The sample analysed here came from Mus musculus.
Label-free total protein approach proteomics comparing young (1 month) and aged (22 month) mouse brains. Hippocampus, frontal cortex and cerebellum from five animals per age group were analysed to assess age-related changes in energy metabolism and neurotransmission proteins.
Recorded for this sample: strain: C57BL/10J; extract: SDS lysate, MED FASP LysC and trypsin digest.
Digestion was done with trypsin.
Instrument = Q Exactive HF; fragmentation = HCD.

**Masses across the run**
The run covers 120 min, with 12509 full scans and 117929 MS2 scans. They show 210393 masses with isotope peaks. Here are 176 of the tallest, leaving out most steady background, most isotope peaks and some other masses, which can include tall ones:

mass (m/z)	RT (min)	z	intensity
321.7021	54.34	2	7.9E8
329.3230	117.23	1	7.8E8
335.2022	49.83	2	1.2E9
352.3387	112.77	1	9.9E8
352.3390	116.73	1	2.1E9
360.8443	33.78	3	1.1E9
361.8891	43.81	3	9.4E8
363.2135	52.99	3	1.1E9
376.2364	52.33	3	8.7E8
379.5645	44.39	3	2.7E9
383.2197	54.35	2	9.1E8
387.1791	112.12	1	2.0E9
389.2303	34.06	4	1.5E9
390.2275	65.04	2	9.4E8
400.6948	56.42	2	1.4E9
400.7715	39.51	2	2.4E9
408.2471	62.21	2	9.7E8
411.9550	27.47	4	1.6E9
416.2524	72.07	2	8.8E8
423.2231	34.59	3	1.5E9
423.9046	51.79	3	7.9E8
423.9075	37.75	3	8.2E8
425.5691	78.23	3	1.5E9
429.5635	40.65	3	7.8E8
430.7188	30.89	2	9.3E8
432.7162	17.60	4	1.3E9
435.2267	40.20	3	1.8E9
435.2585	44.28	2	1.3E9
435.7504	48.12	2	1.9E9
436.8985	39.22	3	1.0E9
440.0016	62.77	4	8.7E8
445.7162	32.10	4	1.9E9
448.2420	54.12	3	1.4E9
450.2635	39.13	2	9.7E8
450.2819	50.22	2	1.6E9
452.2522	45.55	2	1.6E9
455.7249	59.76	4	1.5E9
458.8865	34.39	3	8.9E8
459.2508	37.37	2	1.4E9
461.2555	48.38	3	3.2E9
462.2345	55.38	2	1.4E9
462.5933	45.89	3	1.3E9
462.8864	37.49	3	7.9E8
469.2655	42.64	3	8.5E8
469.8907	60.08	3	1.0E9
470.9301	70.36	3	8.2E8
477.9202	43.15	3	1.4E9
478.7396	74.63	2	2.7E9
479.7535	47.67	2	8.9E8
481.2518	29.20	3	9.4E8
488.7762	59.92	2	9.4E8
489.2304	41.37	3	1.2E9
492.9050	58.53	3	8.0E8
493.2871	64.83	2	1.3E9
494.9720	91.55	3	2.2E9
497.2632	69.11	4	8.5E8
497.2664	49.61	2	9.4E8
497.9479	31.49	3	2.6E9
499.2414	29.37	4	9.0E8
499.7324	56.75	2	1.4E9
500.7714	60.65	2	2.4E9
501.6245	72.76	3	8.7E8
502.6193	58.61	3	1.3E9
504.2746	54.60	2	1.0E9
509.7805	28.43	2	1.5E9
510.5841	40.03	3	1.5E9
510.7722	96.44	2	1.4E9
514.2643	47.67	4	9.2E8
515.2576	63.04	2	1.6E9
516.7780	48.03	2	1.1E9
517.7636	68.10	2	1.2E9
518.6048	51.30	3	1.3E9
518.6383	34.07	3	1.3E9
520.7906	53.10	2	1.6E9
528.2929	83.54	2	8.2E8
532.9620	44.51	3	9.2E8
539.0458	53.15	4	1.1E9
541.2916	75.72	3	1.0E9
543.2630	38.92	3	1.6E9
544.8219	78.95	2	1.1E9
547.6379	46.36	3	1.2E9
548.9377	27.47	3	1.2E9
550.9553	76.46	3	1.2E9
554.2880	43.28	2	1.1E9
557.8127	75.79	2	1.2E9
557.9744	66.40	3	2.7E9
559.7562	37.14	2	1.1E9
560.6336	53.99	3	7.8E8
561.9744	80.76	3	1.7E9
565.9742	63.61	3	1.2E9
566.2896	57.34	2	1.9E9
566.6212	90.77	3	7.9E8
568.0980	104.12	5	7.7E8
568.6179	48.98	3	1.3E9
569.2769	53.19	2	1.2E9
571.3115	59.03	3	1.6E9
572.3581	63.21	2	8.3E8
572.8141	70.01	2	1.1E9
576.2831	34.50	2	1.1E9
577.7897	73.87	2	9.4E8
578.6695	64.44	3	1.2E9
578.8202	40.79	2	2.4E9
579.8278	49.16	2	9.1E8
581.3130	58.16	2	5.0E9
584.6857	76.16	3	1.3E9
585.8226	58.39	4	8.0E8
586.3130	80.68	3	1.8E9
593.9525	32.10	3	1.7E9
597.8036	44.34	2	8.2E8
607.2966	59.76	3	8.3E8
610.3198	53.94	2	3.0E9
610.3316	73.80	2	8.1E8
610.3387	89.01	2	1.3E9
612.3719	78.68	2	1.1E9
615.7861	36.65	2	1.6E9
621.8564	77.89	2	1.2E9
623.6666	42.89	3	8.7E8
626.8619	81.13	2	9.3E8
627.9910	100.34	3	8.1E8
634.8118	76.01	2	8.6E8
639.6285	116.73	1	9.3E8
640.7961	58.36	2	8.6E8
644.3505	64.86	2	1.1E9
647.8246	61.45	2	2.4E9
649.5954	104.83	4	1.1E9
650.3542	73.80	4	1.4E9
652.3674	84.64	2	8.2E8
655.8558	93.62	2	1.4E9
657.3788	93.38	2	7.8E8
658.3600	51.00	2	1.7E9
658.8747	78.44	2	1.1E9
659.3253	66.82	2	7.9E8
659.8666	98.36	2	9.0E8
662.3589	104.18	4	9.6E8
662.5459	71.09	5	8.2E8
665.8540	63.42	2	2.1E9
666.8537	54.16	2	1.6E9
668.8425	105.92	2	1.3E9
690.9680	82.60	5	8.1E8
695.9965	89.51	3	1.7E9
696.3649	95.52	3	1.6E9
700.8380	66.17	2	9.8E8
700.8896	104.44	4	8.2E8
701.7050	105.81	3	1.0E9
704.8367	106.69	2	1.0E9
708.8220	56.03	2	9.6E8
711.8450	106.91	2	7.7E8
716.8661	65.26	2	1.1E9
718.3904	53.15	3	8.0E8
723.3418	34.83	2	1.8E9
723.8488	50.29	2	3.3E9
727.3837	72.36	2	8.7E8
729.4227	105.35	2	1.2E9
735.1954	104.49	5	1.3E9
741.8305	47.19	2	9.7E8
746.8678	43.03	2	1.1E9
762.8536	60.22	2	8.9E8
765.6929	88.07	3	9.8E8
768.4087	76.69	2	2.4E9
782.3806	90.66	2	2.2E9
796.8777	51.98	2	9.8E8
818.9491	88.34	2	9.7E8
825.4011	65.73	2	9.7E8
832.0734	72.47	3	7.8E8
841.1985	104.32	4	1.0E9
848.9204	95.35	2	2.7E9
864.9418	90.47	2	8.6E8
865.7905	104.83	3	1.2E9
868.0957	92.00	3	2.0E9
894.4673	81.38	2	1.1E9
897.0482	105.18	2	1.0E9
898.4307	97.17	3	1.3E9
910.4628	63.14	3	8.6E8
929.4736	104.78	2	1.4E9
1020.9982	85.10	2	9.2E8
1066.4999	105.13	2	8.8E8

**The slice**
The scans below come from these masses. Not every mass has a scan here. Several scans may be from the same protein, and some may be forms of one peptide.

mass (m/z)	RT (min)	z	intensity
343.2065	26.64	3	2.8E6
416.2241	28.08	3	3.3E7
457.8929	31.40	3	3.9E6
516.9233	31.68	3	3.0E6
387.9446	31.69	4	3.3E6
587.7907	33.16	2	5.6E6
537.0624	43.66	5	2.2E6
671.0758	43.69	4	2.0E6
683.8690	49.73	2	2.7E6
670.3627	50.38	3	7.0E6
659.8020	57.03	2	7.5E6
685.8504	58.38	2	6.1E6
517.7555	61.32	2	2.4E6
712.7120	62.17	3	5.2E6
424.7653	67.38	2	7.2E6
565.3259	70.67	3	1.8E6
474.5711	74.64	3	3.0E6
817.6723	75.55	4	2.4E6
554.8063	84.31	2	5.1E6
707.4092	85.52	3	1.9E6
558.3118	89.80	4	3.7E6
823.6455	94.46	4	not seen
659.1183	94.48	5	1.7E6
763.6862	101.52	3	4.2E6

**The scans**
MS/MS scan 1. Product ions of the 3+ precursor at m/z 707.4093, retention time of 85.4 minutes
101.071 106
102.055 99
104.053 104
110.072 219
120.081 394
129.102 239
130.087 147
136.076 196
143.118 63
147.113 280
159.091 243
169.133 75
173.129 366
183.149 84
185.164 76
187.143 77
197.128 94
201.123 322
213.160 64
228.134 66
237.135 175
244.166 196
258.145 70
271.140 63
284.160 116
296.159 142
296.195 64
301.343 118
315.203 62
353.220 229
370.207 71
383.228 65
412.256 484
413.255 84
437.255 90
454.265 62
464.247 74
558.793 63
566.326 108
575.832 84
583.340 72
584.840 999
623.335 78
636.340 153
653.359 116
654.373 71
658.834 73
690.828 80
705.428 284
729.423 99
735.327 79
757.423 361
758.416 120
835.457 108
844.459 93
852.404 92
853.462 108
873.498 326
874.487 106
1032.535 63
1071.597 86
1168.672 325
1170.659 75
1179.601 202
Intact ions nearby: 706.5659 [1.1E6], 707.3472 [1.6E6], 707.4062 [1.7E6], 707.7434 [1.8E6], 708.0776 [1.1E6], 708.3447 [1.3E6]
What each peak is:
y1+ +K 147.11
y3+ +PA 315.20
y4+ +P 412.26
y7+ +PPV 705.43
y7++ 353.22
y12+ 1168.67
y12++ 584.84
b2+ +TV 201.12
b6+ 583.34
b7+ +A 654.37
y1-H2O+ 129.10
y1-NH3+ 130.09
y12-H2O++ 575.83
b9-H2O+ 835.46
a2+ 173.13
internal PV-CO 169.13
internal PV 197.13
internal AQA 271.14
internal VSP 284.16
internal PPT 296.16
internal PVV 296.20
internal VAQA 370.21
internal VSPV 383.23
internal PPTPA 464.25
internal PVVAQA 566.33
imm. Q 101.07
Top candidate: TVSPVVAQAVPPTPAPPVPPAK [good, 90%]
Source protein: Ras association (RalGDS/AF-6) and pleckstrin homology domains 1 (Raph1, F2Z3U3)

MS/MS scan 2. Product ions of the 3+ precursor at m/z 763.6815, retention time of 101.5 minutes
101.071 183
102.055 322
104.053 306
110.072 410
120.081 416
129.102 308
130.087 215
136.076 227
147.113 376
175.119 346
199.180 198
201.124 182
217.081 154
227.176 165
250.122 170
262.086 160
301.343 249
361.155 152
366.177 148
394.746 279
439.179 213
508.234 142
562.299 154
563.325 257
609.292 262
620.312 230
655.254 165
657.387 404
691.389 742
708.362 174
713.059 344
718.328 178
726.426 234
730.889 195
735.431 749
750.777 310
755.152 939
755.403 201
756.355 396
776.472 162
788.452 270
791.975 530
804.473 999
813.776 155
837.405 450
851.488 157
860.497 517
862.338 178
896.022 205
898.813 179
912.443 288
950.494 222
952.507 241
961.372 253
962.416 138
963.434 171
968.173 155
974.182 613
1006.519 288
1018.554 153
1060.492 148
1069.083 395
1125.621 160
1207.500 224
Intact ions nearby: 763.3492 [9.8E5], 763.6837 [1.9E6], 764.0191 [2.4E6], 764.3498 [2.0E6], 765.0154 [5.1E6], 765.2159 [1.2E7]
What each peak is:
y1+ +K 147.11
y2+ +C 250.12
y5+ +LQE 620.31
y8+ +DDI 963.43
y10+ +DE 1207.50
b3+ +EHV 366.18
b6+ +TLQ 708.36
b7+ +E 837.41
b8+ +L 950.49
y1-H2O+ 129.10
y1-NH3+ 130.09
y3-H2O+ 361.16
b5-H2O+ 562.30
a1+ 102.06
imm. Q 101.07
imm. M 104.05
imm. H 110.07
Top candidate: EHVTLQELMDEDDILQECK isolated at M+1 [good, 90%]
Source protein: Serine/threonine-protein phosphatase 6 regulatory subunit 2 (Ppp6r2, Q8R3Q2)

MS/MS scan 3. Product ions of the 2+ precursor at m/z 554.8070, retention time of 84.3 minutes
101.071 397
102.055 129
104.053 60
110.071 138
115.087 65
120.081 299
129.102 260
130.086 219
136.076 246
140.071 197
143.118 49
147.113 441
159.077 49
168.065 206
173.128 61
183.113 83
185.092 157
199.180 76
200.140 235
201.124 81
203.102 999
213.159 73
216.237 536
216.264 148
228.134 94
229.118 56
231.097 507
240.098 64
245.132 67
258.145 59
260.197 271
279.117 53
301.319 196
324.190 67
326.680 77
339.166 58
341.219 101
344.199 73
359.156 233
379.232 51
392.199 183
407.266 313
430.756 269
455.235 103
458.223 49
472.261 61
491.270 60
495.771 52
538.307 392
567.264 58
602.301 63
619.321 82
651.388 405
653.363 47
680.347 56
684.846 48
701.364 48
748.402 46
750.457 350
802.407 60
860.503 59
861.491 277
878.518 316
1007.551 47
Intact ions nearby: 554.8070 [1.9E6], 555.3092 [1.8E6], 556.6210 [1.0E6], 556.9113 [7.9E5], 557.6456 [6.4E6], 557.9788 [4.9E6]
What each peak is:
y1+ +K 147.11
y2+ +L 260.20
y3+ +F 407.27
y4+ +M 538.31
y5+ +I 651.39
y6+ +V 750.46
y7+ +Q 878.52
y8+ +E 1007.55
b2+ +TE 231.10
b3+ +Q 359.16
b4+ +V 458.22
y1-H2O+ 129.10
y1-NH3+ 130.09
y7-NH3+ 861.49
y8-NH3++ 495.77
a2+ 203.10
internal QV-CO 200.14
internal VI 213.16
internal QV 228.13
internal IM 245.13
internal MF 279.12
internal QVI 341.22
internal VIM 344.20
internal IMF 392.20
internal QVIM 472.26
internal VIMF 491.27
imm. Q 101.07
imm. E 102.06
imm. M 104.05
imm. F 120.08
Top candidate: TEQVIMFLK [firm, 99%]
Source protein: Serine/threonine-protein phosphatase 6 regulatory subunit 2 (Ppp6r2, Q8R3Q2)

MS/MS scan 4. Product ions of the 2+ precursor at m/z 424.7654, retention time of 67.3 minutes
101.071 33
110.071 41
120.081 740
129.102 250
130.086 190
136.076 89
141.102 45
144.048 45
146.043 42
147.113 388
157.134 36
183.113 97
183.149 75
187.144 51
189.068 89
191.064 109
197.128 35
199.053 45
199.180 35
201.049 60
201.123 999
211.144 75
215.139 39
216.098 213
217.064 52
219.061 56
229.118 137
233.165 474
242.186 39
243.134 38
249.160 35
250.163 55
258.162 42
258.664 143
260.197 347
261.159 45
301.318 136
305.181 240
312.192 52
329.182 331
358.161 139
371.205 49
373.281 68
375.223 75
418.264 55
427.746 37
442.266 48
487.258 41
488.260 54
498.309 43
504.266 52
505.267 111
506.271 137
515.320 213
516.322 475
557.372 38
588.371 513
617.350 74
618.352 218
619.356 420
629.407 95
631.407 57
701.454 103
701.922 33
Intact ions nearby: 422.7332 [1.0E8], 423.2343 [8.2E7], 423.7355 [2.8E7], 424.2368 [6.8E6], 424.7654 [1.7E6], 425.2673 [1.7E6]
What each peak is:
y1+ +K 147.11
y2+ +L 260.20
y3+ +L 373.28
y5+ +SQ 588.37
y6+ +I 701.45
b2+ +FI 261.16
y1-H2O+ 129.10
y1-NH3+ 130.09
y2-H2O+ 242.19
a2+ 233.17
internal ISQ 329.18
internal ISQL 442.27
imm. Q 101.07
imm. F 120.08
Top candidate: FISQLLK [good, 95%]
Source protein: Serine/threonine-protein phosphatase 6 regulatory subunit 2 (Ppp6r2, Q8R3Q2)

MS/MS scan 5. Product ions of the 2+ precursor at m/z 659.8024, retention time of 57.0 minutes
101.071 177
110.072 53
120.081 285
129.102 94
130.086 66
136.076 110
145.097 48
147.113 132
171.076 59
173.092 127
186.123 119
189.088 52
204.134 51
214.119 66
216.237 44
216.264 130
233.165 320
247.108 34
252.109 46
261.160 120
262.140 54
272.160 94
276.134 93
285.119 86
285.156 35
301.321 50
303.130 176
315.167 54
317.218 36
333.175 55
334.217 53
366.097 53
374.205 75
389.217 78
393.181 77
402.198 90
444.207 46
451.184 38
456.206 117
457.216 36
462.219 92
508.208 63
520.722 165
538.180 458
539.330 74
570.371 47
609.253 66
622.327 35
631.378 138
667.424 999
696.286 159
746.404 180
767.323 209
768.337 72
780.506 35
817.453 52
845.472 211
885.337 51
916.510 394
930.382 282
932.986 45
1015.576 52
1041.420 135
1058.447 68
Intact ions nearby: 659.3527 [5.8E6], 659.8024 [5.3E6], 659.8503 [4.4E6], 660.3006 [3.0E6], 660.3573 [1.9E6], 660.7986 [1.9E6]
What each peak is:
y1+ +K 147.11
y2+ +D 262.14
y3+ +M 393.18
y4+ +D 508.21
y5+ +T 609.25
y6+ +S 696.29
y7+ +A 767.32
y8+ +Y 930.38
y9+ +Q 1058.45
b2+ +LF 261.16
b3+ +Q 389.22
y1-H2O+ 129.10
y1-NH3+ 130.09
y9-NH3+ 1041.42
y9-H2O++ 520.72
a2+ 233.17
imm. Q 101.07
imm. F 120.08
imm. Y 136.08
Top candidate: LFQYASTDMDK [firm, 99%]
Source protein: Myocyte-specific enhancer factor 2A (Mef2a, Q60929) (or a close relative)

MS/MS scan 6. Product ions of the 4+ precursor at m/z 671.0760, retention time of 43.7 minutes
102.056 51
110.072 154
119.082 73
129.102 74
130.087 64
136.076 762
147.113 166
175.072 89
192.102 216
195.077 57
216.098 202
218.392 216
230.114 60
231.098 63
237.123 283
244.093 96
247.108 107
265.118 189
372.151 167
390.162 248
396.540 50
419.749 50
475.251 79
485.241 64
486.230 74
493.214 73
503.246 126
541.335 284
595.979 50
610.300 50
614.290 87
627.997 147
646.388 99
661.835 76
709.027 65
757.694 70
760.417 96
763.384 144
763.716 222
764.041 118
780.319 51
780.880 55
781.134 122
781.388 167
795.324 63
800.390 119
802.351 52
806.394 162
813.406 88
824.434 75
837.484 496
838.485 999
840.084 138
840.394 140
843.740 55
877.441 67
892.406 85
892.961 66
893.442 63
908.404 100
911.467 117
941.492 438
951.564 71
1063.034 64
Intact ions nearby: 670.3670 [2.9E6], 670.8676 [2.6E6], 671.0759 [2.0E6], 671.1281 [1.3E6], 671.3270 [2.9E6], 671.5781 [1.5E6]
What each peak is:
y1+ +K 147.11
y5+ 646.39
y14++ 824.43
y15++ +H 892.96
y16++ +P 941.49
y16+++ 628.00
y18++ +NE 1063.03
y18+++ 709.03
y19+++ +Y 763.38
y20+++ +E 806.39
y21+++ +T 840.08
b2+ +YT 265.12
y1-H2O+ 129.10
y1-NH3+ 130.09
b2-H2O+ 247.11
a2+ 237.12
imm. E 102.06
imm. H 110.07
imm. Y 136.08
y19+++ isotope 763.72
Top candidate: YTEYNEPHESRTNSDIVETLRK [good, 90%]
Source protein: Myocyte-specific enhancer factor 2A (Mef2a, Q60929) (or a close relative)
Probable co-eluting peptide: SSSQIPAQPPVTK (2+), giving b2+ 175.07, b4+ 390.16, b5+ 503.25, y5+ 541.34, y8+ 837.48

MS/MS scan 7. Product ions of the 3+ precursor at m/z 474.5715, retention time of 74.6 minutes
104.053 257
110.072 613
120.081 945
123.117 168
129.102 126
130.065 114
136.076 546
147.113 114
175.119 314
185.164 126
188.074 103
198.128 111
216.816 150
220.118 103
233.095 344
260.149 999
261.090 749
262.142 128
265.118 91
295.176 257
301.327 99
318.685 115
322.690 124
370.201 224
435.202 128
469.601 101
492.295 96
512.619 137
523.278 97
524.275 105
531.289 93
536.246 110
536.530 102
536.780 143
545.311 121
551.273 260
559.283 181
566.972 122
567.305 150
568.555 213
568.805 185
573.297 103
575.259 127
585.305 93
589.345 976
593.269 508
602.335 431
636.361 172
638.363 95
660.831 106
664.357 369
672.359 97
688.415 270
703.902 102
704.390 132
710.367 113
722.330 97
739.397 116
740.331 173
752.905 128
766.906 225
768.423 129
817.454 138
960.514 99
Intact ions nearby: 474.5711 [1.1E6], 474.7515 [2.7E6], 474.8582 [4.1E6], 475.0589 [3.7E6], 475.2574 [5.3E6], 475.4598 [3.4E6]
What each peak is:
y1+ +R 175.12
y3+ +ME 435.20
y4+ +T 536.25
y5+ +G 593.27
y6+ +F 740.33
y5-H2O+ 575.26
y6-H2O+ 722.33
b4-H2O+ 551.27
b5-H2O+ 664.36
imm. M 104.05
imm. F 120.08
Top candidate: EPRWLFGTMER [firm, 99%]
Source protein: Choline/ethanolamine kinase (Chkb, O55229)

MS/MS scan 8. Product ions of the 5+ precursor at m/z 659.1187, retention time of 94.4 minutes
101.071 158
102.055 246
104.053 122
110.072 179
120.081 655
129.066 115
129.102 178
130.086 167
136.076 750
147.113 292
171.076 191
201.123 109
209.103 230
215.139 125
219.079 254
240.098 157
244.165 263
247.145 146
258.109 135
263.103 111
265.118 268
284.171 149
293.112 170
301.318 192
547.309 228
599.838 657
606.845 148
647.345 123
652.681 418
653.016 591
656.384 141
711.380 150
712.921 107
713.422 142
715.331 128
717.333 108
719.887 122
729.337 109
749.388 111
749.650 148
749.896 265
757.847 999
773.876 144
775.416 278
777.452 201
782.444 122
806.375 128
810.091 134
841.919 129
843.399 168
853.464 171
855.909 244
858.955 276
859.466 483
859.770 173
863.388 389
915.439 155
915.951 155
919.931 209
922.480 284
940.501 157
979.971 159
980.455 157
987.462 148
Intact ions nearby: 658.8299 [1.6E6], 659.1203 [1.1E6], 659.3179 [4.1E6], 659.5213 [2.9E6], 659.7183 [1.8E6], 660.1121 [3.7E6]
What each peak is:
y1+ +K 147.11
y2+ +H 284.17
y7+ 853.46
y8+ +S 940.50
b2+ +YE 293.11
b14++ 863.39
b15++ +I 919.93
y1-H2O+ 129.10
y1-NH3+ 130.09
y8-H2O+ 922.48
a2+ 265.12
imm. Q 101.07
imm. E 102.06
imm. M 104.05
imm. H 110.07
imm. F 120.08
imm. Y 136.08
Top candidate: YEADMCVRRFPLEDIPADETSAAQWLHK [good, 90%]
Source protein: 1-acyl-sn-glycerol-3-phosphate acyltransferase gamma (Agpat3, Q9D517)

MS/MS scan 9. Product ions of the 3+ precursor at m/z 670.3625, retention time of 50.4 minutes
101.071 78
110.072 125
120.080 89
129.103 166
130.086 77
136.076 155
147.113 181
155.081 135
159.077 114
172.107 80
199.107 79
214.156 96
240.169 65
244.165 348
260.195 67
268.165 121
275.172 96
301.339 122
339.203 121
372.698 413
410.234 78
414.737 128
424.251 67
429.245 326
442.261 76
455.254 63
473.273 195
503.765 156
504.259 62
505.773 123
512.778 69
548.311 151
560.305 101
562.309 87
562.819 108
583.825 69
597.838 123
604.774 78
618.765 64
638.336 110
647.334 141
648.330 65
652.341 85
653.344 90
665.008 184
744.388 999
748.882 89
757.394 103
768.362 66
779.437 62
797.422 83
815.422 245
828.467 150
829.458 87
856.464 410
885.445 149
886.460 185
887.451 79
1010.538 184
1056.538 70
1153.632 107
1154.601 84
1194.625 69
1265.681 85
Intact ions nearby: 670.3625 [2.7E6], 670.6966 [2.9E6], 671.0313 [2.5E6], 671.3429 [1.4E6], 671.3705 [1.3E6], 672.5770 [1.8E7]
What each peak is:
y1+ +K 147.11
y2+ +Q 275.17
y4+ +PT 473.27
y5+ +S 560.31
y6+ +S 647.33
y7+ +P 744.39
y7++ 372.70
y8+ +A 815.42
y9+ +A 886.46
y12+ +PGL 1153.63
b2+ +TG 159.08
b8+ 757.39
b9+ +V 856.46
b11+ +PG 1010.54
b11++ 505.77
b12++ +L 562.31
b13++ +A 597.84
b14+ +A 1265.68
y1-H2O+ 129.10
y1-NH3+ 130.09
y4-H2O+ 455.25
y8-H2O+ 797.42
a9+ 828.47
internal PG 155.08
internal PT 199.11
internal PGL 268.17
internal PGLA 339.20
imm. Q 101.07
Top candidate: TGSAVARNVPGLAAPSSPTQK [firm, 99%]
Source protein: Serine/threonine-protein phosphatase 6 regulatory subunit 2 (Ppp6r2, Q8R3Q2)

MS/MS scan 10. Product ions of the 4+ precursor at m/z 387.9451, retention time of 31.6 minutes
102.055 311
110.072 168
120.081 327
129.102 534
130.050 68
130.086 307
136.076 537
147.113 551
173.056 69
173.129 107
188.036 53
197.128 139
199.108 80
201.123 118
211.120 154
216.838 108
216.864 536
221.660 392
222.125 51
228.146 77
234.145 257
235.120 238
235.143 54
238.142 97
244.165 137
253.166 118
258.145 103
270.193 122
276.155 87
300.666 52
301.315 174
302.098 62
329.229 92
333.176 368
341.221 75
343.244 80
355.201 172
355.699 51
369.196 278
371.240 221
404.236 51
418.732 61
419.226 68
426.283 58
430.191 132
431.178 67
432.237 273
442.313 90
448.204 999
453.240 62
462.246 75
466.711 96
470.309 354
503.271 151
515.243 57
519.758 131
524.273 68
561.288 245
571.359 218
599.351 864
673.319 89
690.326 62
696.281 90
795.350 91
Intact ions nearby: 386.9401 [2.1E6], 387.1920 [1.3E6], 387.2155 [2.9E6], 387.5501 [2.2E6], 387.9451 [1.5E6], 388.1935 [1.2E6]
What each peak is:
y1+ +K 147.11
y2+ +S 234.15
y3++ +Y 199.11
b2+ +AR 228.15
b4+ +FG 432.24
b5+ +A 503.27
b6++ +P 300.67
b7++ +H 369.20
b8++ +V 418.73
b9++ +S 462.25
b10++ +D 519.76
y1-H2O+ 129.10
y1-NH3+ 130.09
y6-NH3+ 696.28
y7-NH3+ 795.35
y8-NH3++ 466.71
b2-NH3+ 211.12
b9-H2O++ 453.24
imm. H 110.07
imm. F 120.08
imm. Y 136.08
Top candidate: ARFGAPHVSDNYSK [firm, 99%]
Source protein: Serine/threonine-protein phosphatase 6 regulatory subunit 2 (Ppp6r2, Q8R3Q2)

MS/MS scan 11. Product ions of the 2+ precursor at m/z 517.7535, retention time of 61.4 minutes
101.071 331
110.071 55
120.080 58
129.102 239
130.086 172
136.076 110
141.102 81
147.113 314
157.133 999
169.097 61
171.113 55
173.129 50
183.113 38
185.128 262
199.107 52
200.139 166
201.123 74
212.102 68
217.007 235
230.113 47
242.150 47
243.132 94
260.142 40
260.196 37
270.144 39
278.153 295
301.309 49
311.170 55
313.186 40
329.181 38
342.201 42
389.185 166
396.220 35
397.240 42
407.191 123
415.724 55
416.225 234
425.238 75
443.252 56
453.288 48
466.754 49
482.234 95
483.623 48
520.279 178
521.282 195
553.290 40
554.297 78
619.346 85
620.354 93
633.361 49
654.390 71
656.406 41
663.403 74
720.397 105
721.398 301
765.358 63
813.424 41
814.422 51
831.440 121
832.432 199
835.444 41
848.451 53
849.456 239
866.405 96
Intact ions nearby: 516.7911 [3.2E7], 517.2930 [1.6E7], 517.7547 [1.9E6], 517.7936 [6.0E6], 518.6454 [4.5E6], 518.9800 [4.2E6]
What each peak is:
y1+ +K 147.11
y2+ +L 260.20
y7+ 765.36
y8+ +T 866.41
y9++ +P 482.23
b2+ +AP 169.10
b3+ +T 270.14
y1-H2O+ 129.10
y1-NH3+ 130.09
a2+ 141.10
a3+ 242.15
Top candidate: APTDCCLALK [good, 90%]
Source protein: Ras association (RalGDS/AF-6) and pleckstrin homology domains 1 (Raph1, F2Z3U3)

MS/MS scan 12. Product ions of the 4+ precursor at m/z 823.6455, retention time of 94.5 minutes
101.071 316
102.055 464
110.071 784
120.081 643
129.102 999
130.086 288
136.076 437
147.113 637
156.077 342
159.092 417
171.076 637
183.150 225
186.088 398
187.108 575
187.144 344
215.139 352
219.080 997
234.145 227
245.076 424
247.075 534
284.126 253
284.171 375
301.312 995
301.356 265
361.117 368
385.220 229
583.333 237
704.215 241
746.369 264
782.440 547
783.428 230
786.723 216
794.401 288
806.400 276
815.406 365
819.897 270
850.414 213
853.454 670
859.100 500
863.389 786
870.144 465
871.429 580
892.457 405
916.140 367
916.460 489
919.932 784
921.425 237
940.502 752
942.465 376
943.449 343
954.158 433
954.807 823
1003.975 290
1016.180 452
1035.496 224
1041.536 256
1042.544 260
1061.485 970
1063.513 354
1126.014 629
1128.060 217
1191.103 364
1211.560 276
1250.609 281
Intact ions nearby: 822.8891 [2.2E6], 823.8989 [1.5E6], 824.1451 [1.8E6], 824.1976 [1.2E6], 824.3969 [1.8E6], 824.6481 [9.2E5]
Same neutral mass as scan 8, at another charge and at about the same time. Shared peaks include that scan's b14++, b15++, y1+, y2+, y7+ and y8+.
What each peak is:
y1+ +K 147.11
y2+ +H 284.17
y4+ +WL 583.33
y6+ +AQ 782.44
y7+ +A 853.45
y8+ +S 940.50
y9+ +T 1041.54
b14++ 863.39
b15++ +I 919.93
b17++ +PA 1003.98
b18++ +D 1061.49
b19++ +E 1126.01
y1-H2O+ 129.10
y1-NH3+ 130.09
internal PAD 284.13
imm. Q 101.07
imm. E 102.06
imm. H 110.07
imm. F 120.08
imm. Y 136.08
imm. W 159.09
y9+ isotope 1042.54
Top candidate: YEADMCVRRFPLEDIPADETSAAQWLHK [good, 90%]
Source protein: 1-acyl-sn-glycerol-3-phosphate acyltransferase gamma (Agpat3, Q9D517)

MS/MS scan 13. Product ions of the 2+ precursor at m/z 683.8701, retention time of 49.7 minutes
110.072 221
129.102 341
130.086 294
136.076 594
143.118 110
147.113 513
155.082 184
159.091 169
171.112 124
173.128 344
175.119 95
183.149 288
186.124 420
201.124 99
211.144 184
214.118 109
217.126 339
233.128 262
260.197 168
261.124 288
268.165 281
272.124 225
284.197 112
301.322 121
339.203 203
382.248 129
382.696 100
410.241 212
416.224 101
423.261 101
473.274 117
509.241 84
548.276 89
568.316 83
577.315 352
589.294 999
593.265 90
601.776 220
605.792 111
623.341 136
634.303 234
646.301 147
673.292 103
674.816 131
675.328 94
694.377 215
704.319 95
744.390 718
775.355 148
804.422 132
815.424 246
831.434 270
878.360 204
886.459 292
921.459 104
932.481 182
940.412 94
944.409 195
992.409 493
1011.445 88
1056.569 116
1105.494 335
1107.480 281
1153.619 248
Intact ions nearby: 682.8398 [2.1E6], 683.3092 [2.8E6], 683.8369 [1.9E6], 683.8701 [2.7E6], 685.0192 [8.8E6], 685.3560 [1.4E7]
Compared with scan 9, the neutral mass is about 642.34 Da lighter. Shared peaks include scan 9's y1+, y4+, y7+, y8+, y9+ and y12+. Moved by the same mass: scan 9's b9+ to 214.12 (b2+ here).
What each peak is:
y1+ +K 147.11
y4+ +PTQ 473.27
y7+ +PSS 744.39
y8+ +A 815.42
y9+ +A 886.46
y11+ +GL 1056.57
y12+ +P 1153.62
y12++ 577.32
b2+ +NV 214.12
y1-H2O+ 129.10
y1-NH3+ 130.09
y12-H2O++ 568.32
a2+ 186.12
internal PGL 268.17
internal PGLA 339.20
internal PGLAA 410.24
Top candidate: NVPGLAAPSSPTQK [firm, 99%]
Source protein: Serine/threonine-protein phosphatase 6 regulatory subunit 2 (Ppp6r2, Q8R3Q2)
Probable co-eluting peptide: VGDYTHAAEYLK (2+), giving y2+ 260.20, b3+ 272.12, y3+ 423.26, y5+ 623.34, b6+ 673.29, y6+ 694.38, y7+ 831.43, y8+ 932.48, b9+ 944.41, b10+ 1107.48

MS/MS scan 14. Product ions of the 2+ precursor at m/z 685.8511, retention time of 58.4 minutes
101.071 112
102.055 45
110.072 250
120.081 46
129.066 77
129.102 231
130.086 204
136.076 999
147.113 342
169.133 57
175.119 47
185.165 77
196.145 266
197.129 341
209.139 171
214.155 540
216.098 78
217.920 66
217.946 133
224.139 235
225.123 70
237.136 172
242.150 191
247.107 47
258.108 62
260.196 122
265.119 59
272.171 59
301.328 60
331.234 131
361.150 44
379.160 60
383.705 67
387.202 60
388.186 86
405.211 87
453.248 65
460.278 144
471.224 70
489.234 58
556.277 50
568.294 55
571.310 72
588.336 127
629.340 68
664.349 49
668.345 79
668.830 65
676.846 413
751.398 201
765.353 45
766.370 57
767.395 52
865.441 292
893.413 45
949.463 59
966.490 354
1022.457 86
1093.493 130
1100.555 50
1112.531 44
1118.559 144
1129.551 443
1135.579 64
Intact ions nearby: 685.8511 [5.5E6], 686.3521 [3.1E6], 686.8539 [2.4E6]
What each peak is:
y1+ +K 147.11
y2+ +L 260.20
y3+ +A 331.23
y4+ +E 460.28
y5+ +Q 588.34
y6+ +Y 751.40
y7+ +N 865.44
y8+ +T 966.49
y9+ +Y 1129.55
b2+ +QL 242.15
b3+ +Y 405.21
y1-H2O+ 129.10
y1-NH3+ 130.09
y5-NH3+ 571.31
y8-NH3+ 949.46
y9-NH3+ 1112.53
y9-H2O++ 556.28
b2-H2O+ 224.14
b2-NH3+ 225.12
b3-H2O+ 387.20
b3-NH3+ 388.19
b4-NH3+ 489.23
b6-H2O+ 765.35
b7-H2O+ 893.41
b8-H2O+ 1022.46
b9-H2O+ 1093.49
a1+ 101.07
a2+ 214.16
p-H2O++ 676.85
internal TN 216.10
internal YT-H2O 247.11
internal QE 258.11
internal YT 265.12
internal YTN-H2O 361.15
internal YTN 379.16
imm. E 102.06
imm. Y 136.08
Top candidate: QLYTNYQEALK [firm, 99%]
Source protein: Ras association (RalGDS/AF-6) and pleckstrin homology domains 1 (Raph1, F2Z3U3)

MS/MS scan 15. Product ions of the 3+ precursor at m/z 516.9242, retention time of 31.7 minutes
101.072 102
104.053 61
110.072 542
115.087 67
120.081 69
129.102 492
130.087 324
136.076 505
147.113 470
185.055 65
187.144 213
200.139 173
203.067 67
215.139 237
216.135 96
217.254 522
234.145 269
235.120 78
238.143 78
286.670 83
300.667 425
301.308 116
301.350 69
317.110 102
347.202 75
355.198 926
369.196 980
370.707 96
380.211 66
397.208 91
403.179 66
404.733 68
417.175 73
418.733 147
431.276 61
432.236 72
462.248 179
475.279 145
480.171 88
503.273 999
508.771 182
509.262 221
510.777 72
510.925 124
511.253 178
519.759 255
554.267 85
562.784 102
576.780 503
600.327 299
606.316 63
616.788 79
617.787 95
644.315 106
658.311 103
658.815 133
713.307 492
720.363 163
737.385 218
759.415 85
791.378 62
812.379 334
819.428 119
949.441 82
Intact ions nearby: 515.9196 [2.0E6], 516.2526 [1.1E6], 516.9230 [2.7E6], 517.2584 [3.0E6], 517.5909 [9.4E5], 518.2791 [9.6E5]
The same neutral mass as scan 10, at another charge and at about the same time. The peaks in common include scan 10's b5+, b6++, b7++, b8++, b9++, b10++, y1+ and y2+.
What each peak is:
y1+ +K 147.11
y2+ +S 234.15
y3+ +Y 397.21
y4+ +N 511.25
y6+ +SD 713.31
y7+ +V 812.38
y8+ +H 949.44
b4+ 432.24
b5+ +A 503.27
b6+ +P 600.33
b6++ 300.67
b7+ +H 737.39
b7++ 369.20
b8++ +V 418.73
b9++ +S 462.25
b10++ +D 519.76
b11++ +N 576.78
b12++ +Y 658.31
y1-H2O+ 129.10
y1-NH3+ 130.09
y2-H2O+ 216.14
b7-NH3+ 720.36
b8-NH3+ 819.43
a5+ 475.28
p-H2O+++ 510.93
internal SD-H2O 185.06
internal SD 203.07
internal PH 235.12
internal SDN 317.11
internal SDNY 480.17
imm. H 110.07
imm. F 120.08
imm. Y 136.08
b12++ isotope 658.82
Top candidate: ARFGAPHVSDNYSK [firm, 99%]
Source protein: Serine/threonine-protein phosphatase 6 regulatory subunit 2 (Ppp6r2, Q8R3Q2)

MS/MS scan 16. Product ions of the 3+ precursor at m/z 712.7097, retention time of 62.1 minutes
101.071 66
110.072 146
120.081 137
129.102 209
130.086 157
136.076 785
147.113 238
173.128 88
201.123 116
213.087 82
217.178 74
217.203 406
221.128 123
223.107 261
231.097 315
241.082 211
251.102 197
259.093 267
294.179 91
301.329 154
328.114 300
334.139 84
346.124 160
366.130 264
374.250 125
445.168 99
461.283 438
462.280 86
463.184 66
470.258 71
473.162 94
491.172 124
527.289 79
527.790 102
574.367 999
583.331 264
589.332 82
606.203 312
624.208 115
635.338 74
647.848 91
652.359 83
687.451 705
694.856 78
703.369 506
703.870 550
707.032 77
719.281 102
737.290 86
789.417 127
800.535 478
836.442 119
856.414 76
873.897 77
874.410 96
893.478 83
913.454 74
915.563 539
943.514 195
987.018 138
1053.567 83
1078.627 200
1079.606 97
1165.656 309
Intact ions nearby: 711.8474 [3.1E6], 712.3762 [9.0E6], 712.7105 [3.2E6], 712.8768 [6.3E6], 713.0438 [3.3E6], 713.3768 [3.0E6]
What each peak is:
y1+ +K 147.11
y2+ +F 294.18
y6+ 652.36
y7+ +H 789.42
y15++ 836.44
y17++ +TI 943.51
y18++ +S 987.02
b2+ +YS 251.10
y1-H2O+ 129.10
y1-NH3+ 130.09
y6-NH3+ 635.34
b3-H2O+ 334.14
b16-H2O++ 856.41
b17-NH3++ 913.45
a2+ 223.11
p-NH3+++ 707.03
imm. Q 101.07
imm. H 110.07
imm. F 120.08
imm. Y 136.08
Top candidate: YSTITRLQNAAQHSGTLFK [good, 90%]
Source protein: Ras association (RalGDS/AF-6) and pleckstrin homology domains 1 (Raph1, F2Z3U3)
Probable co-eluting peptide: EESYDLILSRAK (2+), giving b2+ 259.09, b3+ 346.12, y3+ 374.25, y4+ 461.28, y5+ 574.37, b5+ 624.21, y6+ 687.45, b6+ 737.29, y10+ 1165.66

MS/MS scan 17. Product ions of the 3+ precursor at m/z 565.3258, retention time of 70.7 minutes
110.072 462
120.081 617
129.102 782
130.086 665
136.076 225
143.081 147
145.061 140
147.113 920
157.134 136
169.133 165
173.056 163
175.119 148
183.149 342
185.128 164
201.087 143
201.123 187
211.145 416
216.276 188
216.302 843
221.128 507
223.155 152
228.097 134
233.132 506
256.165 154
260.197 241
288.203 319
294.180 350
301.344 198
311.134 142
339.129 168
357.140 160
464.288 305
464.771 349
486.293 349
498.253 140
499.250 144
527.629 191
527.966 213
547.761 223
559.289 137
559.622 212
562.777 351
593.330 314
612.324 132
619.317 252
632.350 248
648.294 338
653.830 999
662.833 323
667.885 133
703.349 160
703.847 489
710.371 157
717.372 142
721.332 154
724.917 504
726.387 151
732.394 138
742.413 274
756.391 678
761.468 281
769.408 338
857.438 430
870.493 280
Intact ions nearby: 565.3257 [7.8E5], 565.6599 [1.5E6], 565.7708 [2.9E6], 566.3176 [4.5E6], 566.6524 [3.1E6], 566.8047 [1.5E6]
What each peak is:
y1+ +K 147.11
y7+ 732.39
y16++ 742.41
y17+++ +P 527.63
b2+ +LP 211.15
y1-H2O+ 129.10
y1-NH3+ 130.09
y9-NH3+ 857.44
a2+ 183.15
y17+++ isotope 527.97
Top candidate: LPPIVTAGAAAGLDRGSK [tentative, 60%]
Source protein: Probable E3 ubiquitin-protein ligase HECTD2 (Hectd2, Q8CDU6), if the peptide is right

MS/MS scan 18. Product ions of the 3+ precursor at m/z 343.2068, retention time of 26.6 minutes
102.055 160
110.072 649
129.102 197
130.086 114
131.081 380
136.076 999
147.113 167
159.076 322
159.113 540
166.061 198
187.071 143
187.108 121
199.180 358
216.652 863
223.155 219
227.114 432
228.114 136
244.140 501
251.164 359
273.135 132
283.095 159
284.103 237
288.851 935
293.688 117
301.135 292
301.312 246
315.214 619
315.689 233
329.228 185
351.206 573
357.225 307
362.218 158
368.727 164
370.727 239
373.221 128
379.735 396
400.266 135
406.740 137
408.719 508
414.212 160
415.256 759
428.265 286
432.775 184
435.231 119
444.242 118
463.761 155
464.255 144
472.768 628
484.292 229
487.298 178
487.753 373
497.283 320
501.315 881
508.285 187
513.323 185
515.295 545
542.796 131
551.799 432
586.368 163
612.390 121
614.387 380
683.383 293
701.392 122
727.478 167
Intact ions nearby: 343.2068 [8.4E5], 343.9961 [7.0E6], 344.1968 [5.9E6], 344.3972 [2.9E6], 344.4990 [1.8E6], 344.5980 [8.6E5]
What each peak is:
y1+ +K 147.11
y4+ +PRT 501.32
y4++ 251.16
y5+ +L 614.39
y6+ +L 727.48
y7++ +H 432.78
y7+++ 288.85
b2+ +YH 301.14
b3+ +L 414.21
y1-H2O+ 129.10
y1-NH3+ 130.09
y4-NH3+ 484.29
a2+ 273.14
imm. H 110.07
imm. Y 136.08
Top candidate: YHLLPRTK [firm, 99%]
Source protein: 1-acyl-sn-glycerol-3-phosphate acyltransferase gamma (Agpat3, Q9D517)

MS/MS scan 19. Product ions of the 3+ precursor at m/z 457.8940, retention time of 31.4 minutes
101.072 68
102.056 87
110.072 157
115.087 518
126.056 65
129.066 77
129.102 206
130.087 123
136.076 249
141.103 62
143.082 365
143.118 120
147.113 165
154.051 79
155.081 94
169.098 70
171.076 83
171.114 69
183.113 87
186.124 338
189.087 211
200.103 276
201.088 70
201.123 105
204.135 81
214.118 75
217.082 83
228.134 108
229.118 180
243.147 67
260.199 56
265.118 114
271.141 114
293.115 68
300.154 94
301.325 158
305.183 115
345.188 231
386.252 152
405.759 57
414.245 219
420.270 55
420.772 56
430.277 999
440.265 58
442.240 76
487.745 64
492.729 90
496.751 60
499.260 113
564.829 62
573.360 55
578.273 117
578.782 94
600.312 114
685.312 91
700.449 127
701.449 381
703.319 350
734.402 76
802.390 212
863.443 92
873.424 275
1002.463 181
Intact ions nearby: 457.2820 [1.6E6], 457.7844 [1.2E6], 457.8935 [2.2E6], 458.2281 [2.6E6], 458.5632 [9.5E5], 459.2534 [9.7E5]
What each peak is:
y1+ +K 147.11
y2+ +G 204.14
y3+ +T 305.18
y4+ +H 442.24
y6+ +TG 600.31
y7+ +C 703.32
y8+ +V 802.39
y10+ +EA 1002.46
b2+ +AA 143.08
b3+ +G 200.10
b4+ +A 271.14
b6+ +VE 499.26
b10+ 873.42
y1-H2O+ 129.10
y1-NH3+ 130.09
y2-H2O+ 186.12
y7-H2O+ 685.31
y10-H2O++ 492.73
y12-NH3++ 578.27
a2+ 115.09
a4+ 243.15
internal GAV 228.13
internal AVE 300.15
imm. E 102.06
imm. H 110.07
Top candidate: AAGAVEAVCTGHTGK [firm, 99%]
Source protein: Serine/threonine-protein phosphatase 6 regulatory subunit 2 (Ppp6r2, Q8R3Q2)

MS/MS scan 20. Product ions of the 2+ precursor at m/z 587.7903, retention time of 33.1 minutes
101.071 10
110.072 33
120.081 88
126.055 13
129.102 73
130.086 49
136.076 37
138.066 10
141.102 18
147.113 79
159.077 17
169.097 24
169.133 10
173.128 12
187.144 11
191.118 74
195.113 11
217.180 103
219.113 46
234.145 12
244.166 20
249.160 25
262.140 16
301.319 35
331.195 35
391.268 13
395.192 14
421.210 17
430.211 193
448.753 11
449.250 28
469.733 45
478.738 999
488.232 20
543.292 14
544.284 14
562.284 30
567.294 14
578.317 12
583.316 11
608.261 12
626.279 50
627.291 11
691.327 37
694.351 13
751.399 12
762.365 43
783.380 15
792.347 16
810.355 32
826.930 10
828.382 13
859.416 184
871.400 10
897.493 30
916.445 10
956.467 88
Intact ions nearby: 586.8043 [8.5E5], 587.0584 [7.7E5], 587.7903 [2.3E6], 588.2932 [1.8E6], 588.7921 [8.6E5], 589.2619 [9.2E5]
What each peak is:
y1+ +K 147.11
y2+ +S 234.15
y3+ +P 331.20
y6+ +SGS 562.28
y7+ +E 691.33
y8+ +A 762.37
y9+ +P 859.42
y9++ 430.21
y10+ +P 956.47
y10++ 478.74
b2+ +FA 219.11
y1-H2O+ 129.10
y1-NH3+ 130.09
y9-H2O++ 421.21
y10-H2O++ 469.73
a2+ 191.12
internal AP-CO 141.10
internal AP 169.10
internal PP 195.11
internal PPAE 395.19
imm. F 120.08
Top candidate: FAPPAESGSPSK [firm, 99%]
Source protein: Ras association (RalGDS/AF-6) and pleckstrin homology domains 1 (Raph1, F2Z3U3)

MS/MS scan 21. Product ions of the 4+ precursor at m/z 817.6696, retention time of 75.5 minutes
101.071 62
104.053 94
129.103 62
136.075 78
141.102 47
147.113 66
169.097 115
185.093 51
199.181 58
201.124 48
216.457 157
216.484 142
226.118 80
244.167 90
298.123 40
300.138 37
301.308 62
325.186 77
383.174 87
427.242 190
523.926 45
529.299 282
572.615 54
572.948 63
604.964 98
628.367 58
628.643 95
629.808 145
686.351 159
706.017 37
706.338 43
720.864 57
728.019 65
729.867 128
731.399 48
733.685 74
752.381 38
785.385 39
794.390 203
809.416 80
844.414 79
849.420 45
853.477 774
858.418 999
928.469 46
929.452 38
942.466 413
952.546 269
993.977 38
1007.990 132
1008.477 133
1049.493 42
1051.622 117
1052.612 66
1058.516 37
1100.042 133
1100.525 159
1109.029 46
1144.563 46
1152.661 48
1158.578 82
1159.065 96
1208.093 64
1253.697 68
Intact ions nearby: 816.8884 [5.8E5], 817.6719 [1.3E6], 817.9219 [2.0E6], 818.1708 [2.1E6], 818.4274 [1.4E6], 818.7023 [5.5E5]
What each peak is:
y1+ +K 147.11
y2+ +P 244.17
y5+ +PTS 529.30
y6+ +V 628.37
y8+ +PQ 853.48
y8++ 427.24
y9+ +V 952.55
y10+ +V 1051.62
y11+ +T 1152.66
y12+ +T 1253.70
b11++ 629.81
b12++ +I 686.35
b13++ +S 729.87
b14++ +E 794.39
b15++ +Q 858.42
b15+++ 572.62
b16+++ +P 604.96
b17++ +A 942.47
b17+++ 628.64
b18++ +M 1007.99
b19++ +T 1058.52
b20++ +T 1109.03
b21++ +V 1158.58
b22++ +V 1208.09
y1-H2O+ 129.10
b13-H2O++ 720.86
b14-H2O++ 785.39
b15-H2O++ 849.42
b19-H2O++ 1049.49
b20-NH3++ 1100.53
internal PA-CO 141.10
internal PA 169.10
internal SP 185.09
internal IS 201.12
internal QP 226.12
internal PAM 300.14
internal VPQ 325.19
imm. Q 101.07
imm. M 104.05
b15+++ isotope 572.95
Top candidate: RNDSTRLTQADISEQPAMTTVVPQVPTSPK [firm, 99%]
Source protein: Ras association (RalGDS/AF-6) and pleckstrin homology domains 1 (Raph1, F2Z3U3)

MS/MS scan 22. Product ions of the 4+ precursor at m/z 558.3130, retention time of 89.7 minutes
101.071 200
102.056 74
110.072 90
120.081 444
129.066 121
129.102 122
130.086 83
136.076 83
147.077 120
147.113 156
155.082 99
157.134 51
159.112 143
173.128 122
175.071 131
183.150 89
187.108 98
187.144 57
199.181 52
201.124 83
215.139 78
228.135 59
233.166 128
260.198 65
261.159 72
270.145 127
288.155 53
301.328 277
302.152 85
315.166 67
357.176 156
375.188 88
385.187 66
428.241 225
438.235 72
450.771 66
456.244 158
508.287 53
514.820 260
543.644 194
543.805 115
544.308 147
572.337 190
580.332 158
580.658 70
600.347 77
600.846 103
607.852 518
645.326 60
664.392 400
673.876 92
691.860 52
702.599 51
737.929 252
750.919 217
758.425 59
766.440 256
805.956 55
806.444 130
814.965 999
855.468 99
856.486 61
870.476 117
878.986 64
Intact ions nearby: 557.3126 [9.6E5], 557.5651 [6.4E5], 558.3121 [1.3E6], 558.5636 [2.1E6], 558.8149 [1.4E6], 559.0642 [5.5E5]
What each peak is:
y1+ +K 147.11
y8++ 514.82
y9++ +D 572.34
y10++ +A 607.85
y11++ +L 664.39
y12++ +F 737.93
y13++ +G 766.44
y14++ +P 814.97
y14+++ 543.64
b2+ +SS 175.07
b3+ +L 288.16
b4+ +S 375.19
y1-H2O+ 129.10
y1-NH3+ 130.09
y14-H2O++ 805.96
y14-NH3++ 806.44
y15-NH3++ 870.48
b3-H2O+ 270.15
b4-H2O+ 357.18
b5-H2O+ 456.24
a2+ 147.08
internal PG 155.08
internal SV-CO 159.11
internal SL-CO 173.13
internal SV 187.11
internal TL-CO 187.14
internal SL 201.12
internal TL 215.14
internal VQ 228.14
internal FL-CO 233.17
internal FL 261.16
internal PGF 302.15
internal SVQ 315.17
imm. Q 101.07
imm. F 120.08
Top candidate: SSLSVQPGFLADLNRTLQRK [firm, 99%]
Source protein: Ras association (RalGDS/AF-6) and pleckstrin homology domains 1 (Raph1, F2Z3U3)

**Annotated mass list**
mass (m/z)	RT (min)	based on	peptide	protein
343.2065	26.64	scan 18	YHLLPRTK	Agpat3
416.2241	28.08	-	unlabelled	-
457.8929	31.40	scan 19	AAGAVEAVCTGHTGK	Ppp6r2
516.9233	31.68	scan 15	ARFGAPHVSDNYSK	Ppp6r2
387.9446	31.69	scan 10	ARFGAPHVSDNYSK	Ppp6r2
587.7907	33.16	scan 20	FAPPAESGSPSK	Raph1
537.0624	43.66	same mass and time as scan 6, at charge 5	YTEYNEPHESRTNSDIVETLRK	Mef2a (or a close relative)
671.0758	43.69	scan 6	YTEYNEPHESRTNSDIVETLRK	Mef2a (or a close relative)
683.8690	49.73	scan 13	NVPGLAAPSSPTQK	Ppp6r2
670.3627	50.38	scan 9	TGSAVARNVPGLAAPSSPTQK	Ppp6r2
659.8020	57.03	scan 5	LFQYASTDMDK	Mef2a (or a close relative)
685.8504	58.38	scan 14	QLYTNYQEALK	Raph1
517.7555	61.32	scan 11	APTDCCLALK	Raph1
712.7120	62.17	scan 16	YSTITRLQNAAQHSGTLFK	Raph1
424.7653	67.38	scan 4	FISQLLK	Ppp6r2
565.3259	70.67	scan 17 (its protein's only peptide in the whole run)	LPPIVTAGAAAGLDRGSK (uncertain)	Hectd2, if the peptide is right (rests on one peptide)
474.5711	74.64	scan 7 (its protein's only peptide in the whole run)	EPRWLFGTMER	Chkb (rests on one peptide)
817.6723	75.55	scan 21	RNDSTRLTQADISEQPAMTTVVPQVPTSPK	Raph1
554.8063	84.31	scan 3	TEQVIMFLK	Ppp6r2
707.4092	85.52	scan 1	TVSPVVAQAVPPTPAPPVPPAK	Raph1
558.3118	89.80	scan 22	SSLSVQPGFLADLNRTLQRK	Raph1
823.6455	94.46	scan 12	YEADMCVRRFPLEDIPADETSAAQWLHK	Agpat3
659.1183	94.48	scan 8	YEADMCVRRFPLEDIPADETSAAQWLHK	Agpat3
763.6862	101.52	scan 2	EHVTLQELMDEDDILQECK isolated at M+1	Ppp6r2

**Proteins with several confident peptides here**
- Scans 1, 11, 14, 16, 20, 21 and 22: 7 peptides of Ras association (RalGDS/AF-6) and pleckstrin homology domains 1 (Raph1, F2Z3U3). These scans cover residues 463-472, 509-519, 668-686, 798-819, 1019-1030 and 1142-1191 of its 1266 residues.
- Scans 2, 3, 4, 9, 10, 13, 15 and 19: 7 peptides of Serine/threonine-protein phosphatase 6 regulatory subunit 2 (Ppp6r2, Q8R3Q2). These scans cover residues 20-38, 136-144, 149-155, 629-642, 654-674 and 804-818 of its 923 residues.
- Scans 5 and 6: 2 peptides of Myocyte-specific enhancer factor 2A (Mef2a, Q60929). These scans cover residues 54-64 and 69-90 of its 498 residues. Each could also come from a close relative.
- Scans 8, 12 and 18: 2 peptides of 1-acyl-sn-glycerol-3-phosphate acyltransferase gamma (Agpat3, Q9D517). These scans cover residues 202-209 and 249-276 of its 376 residues.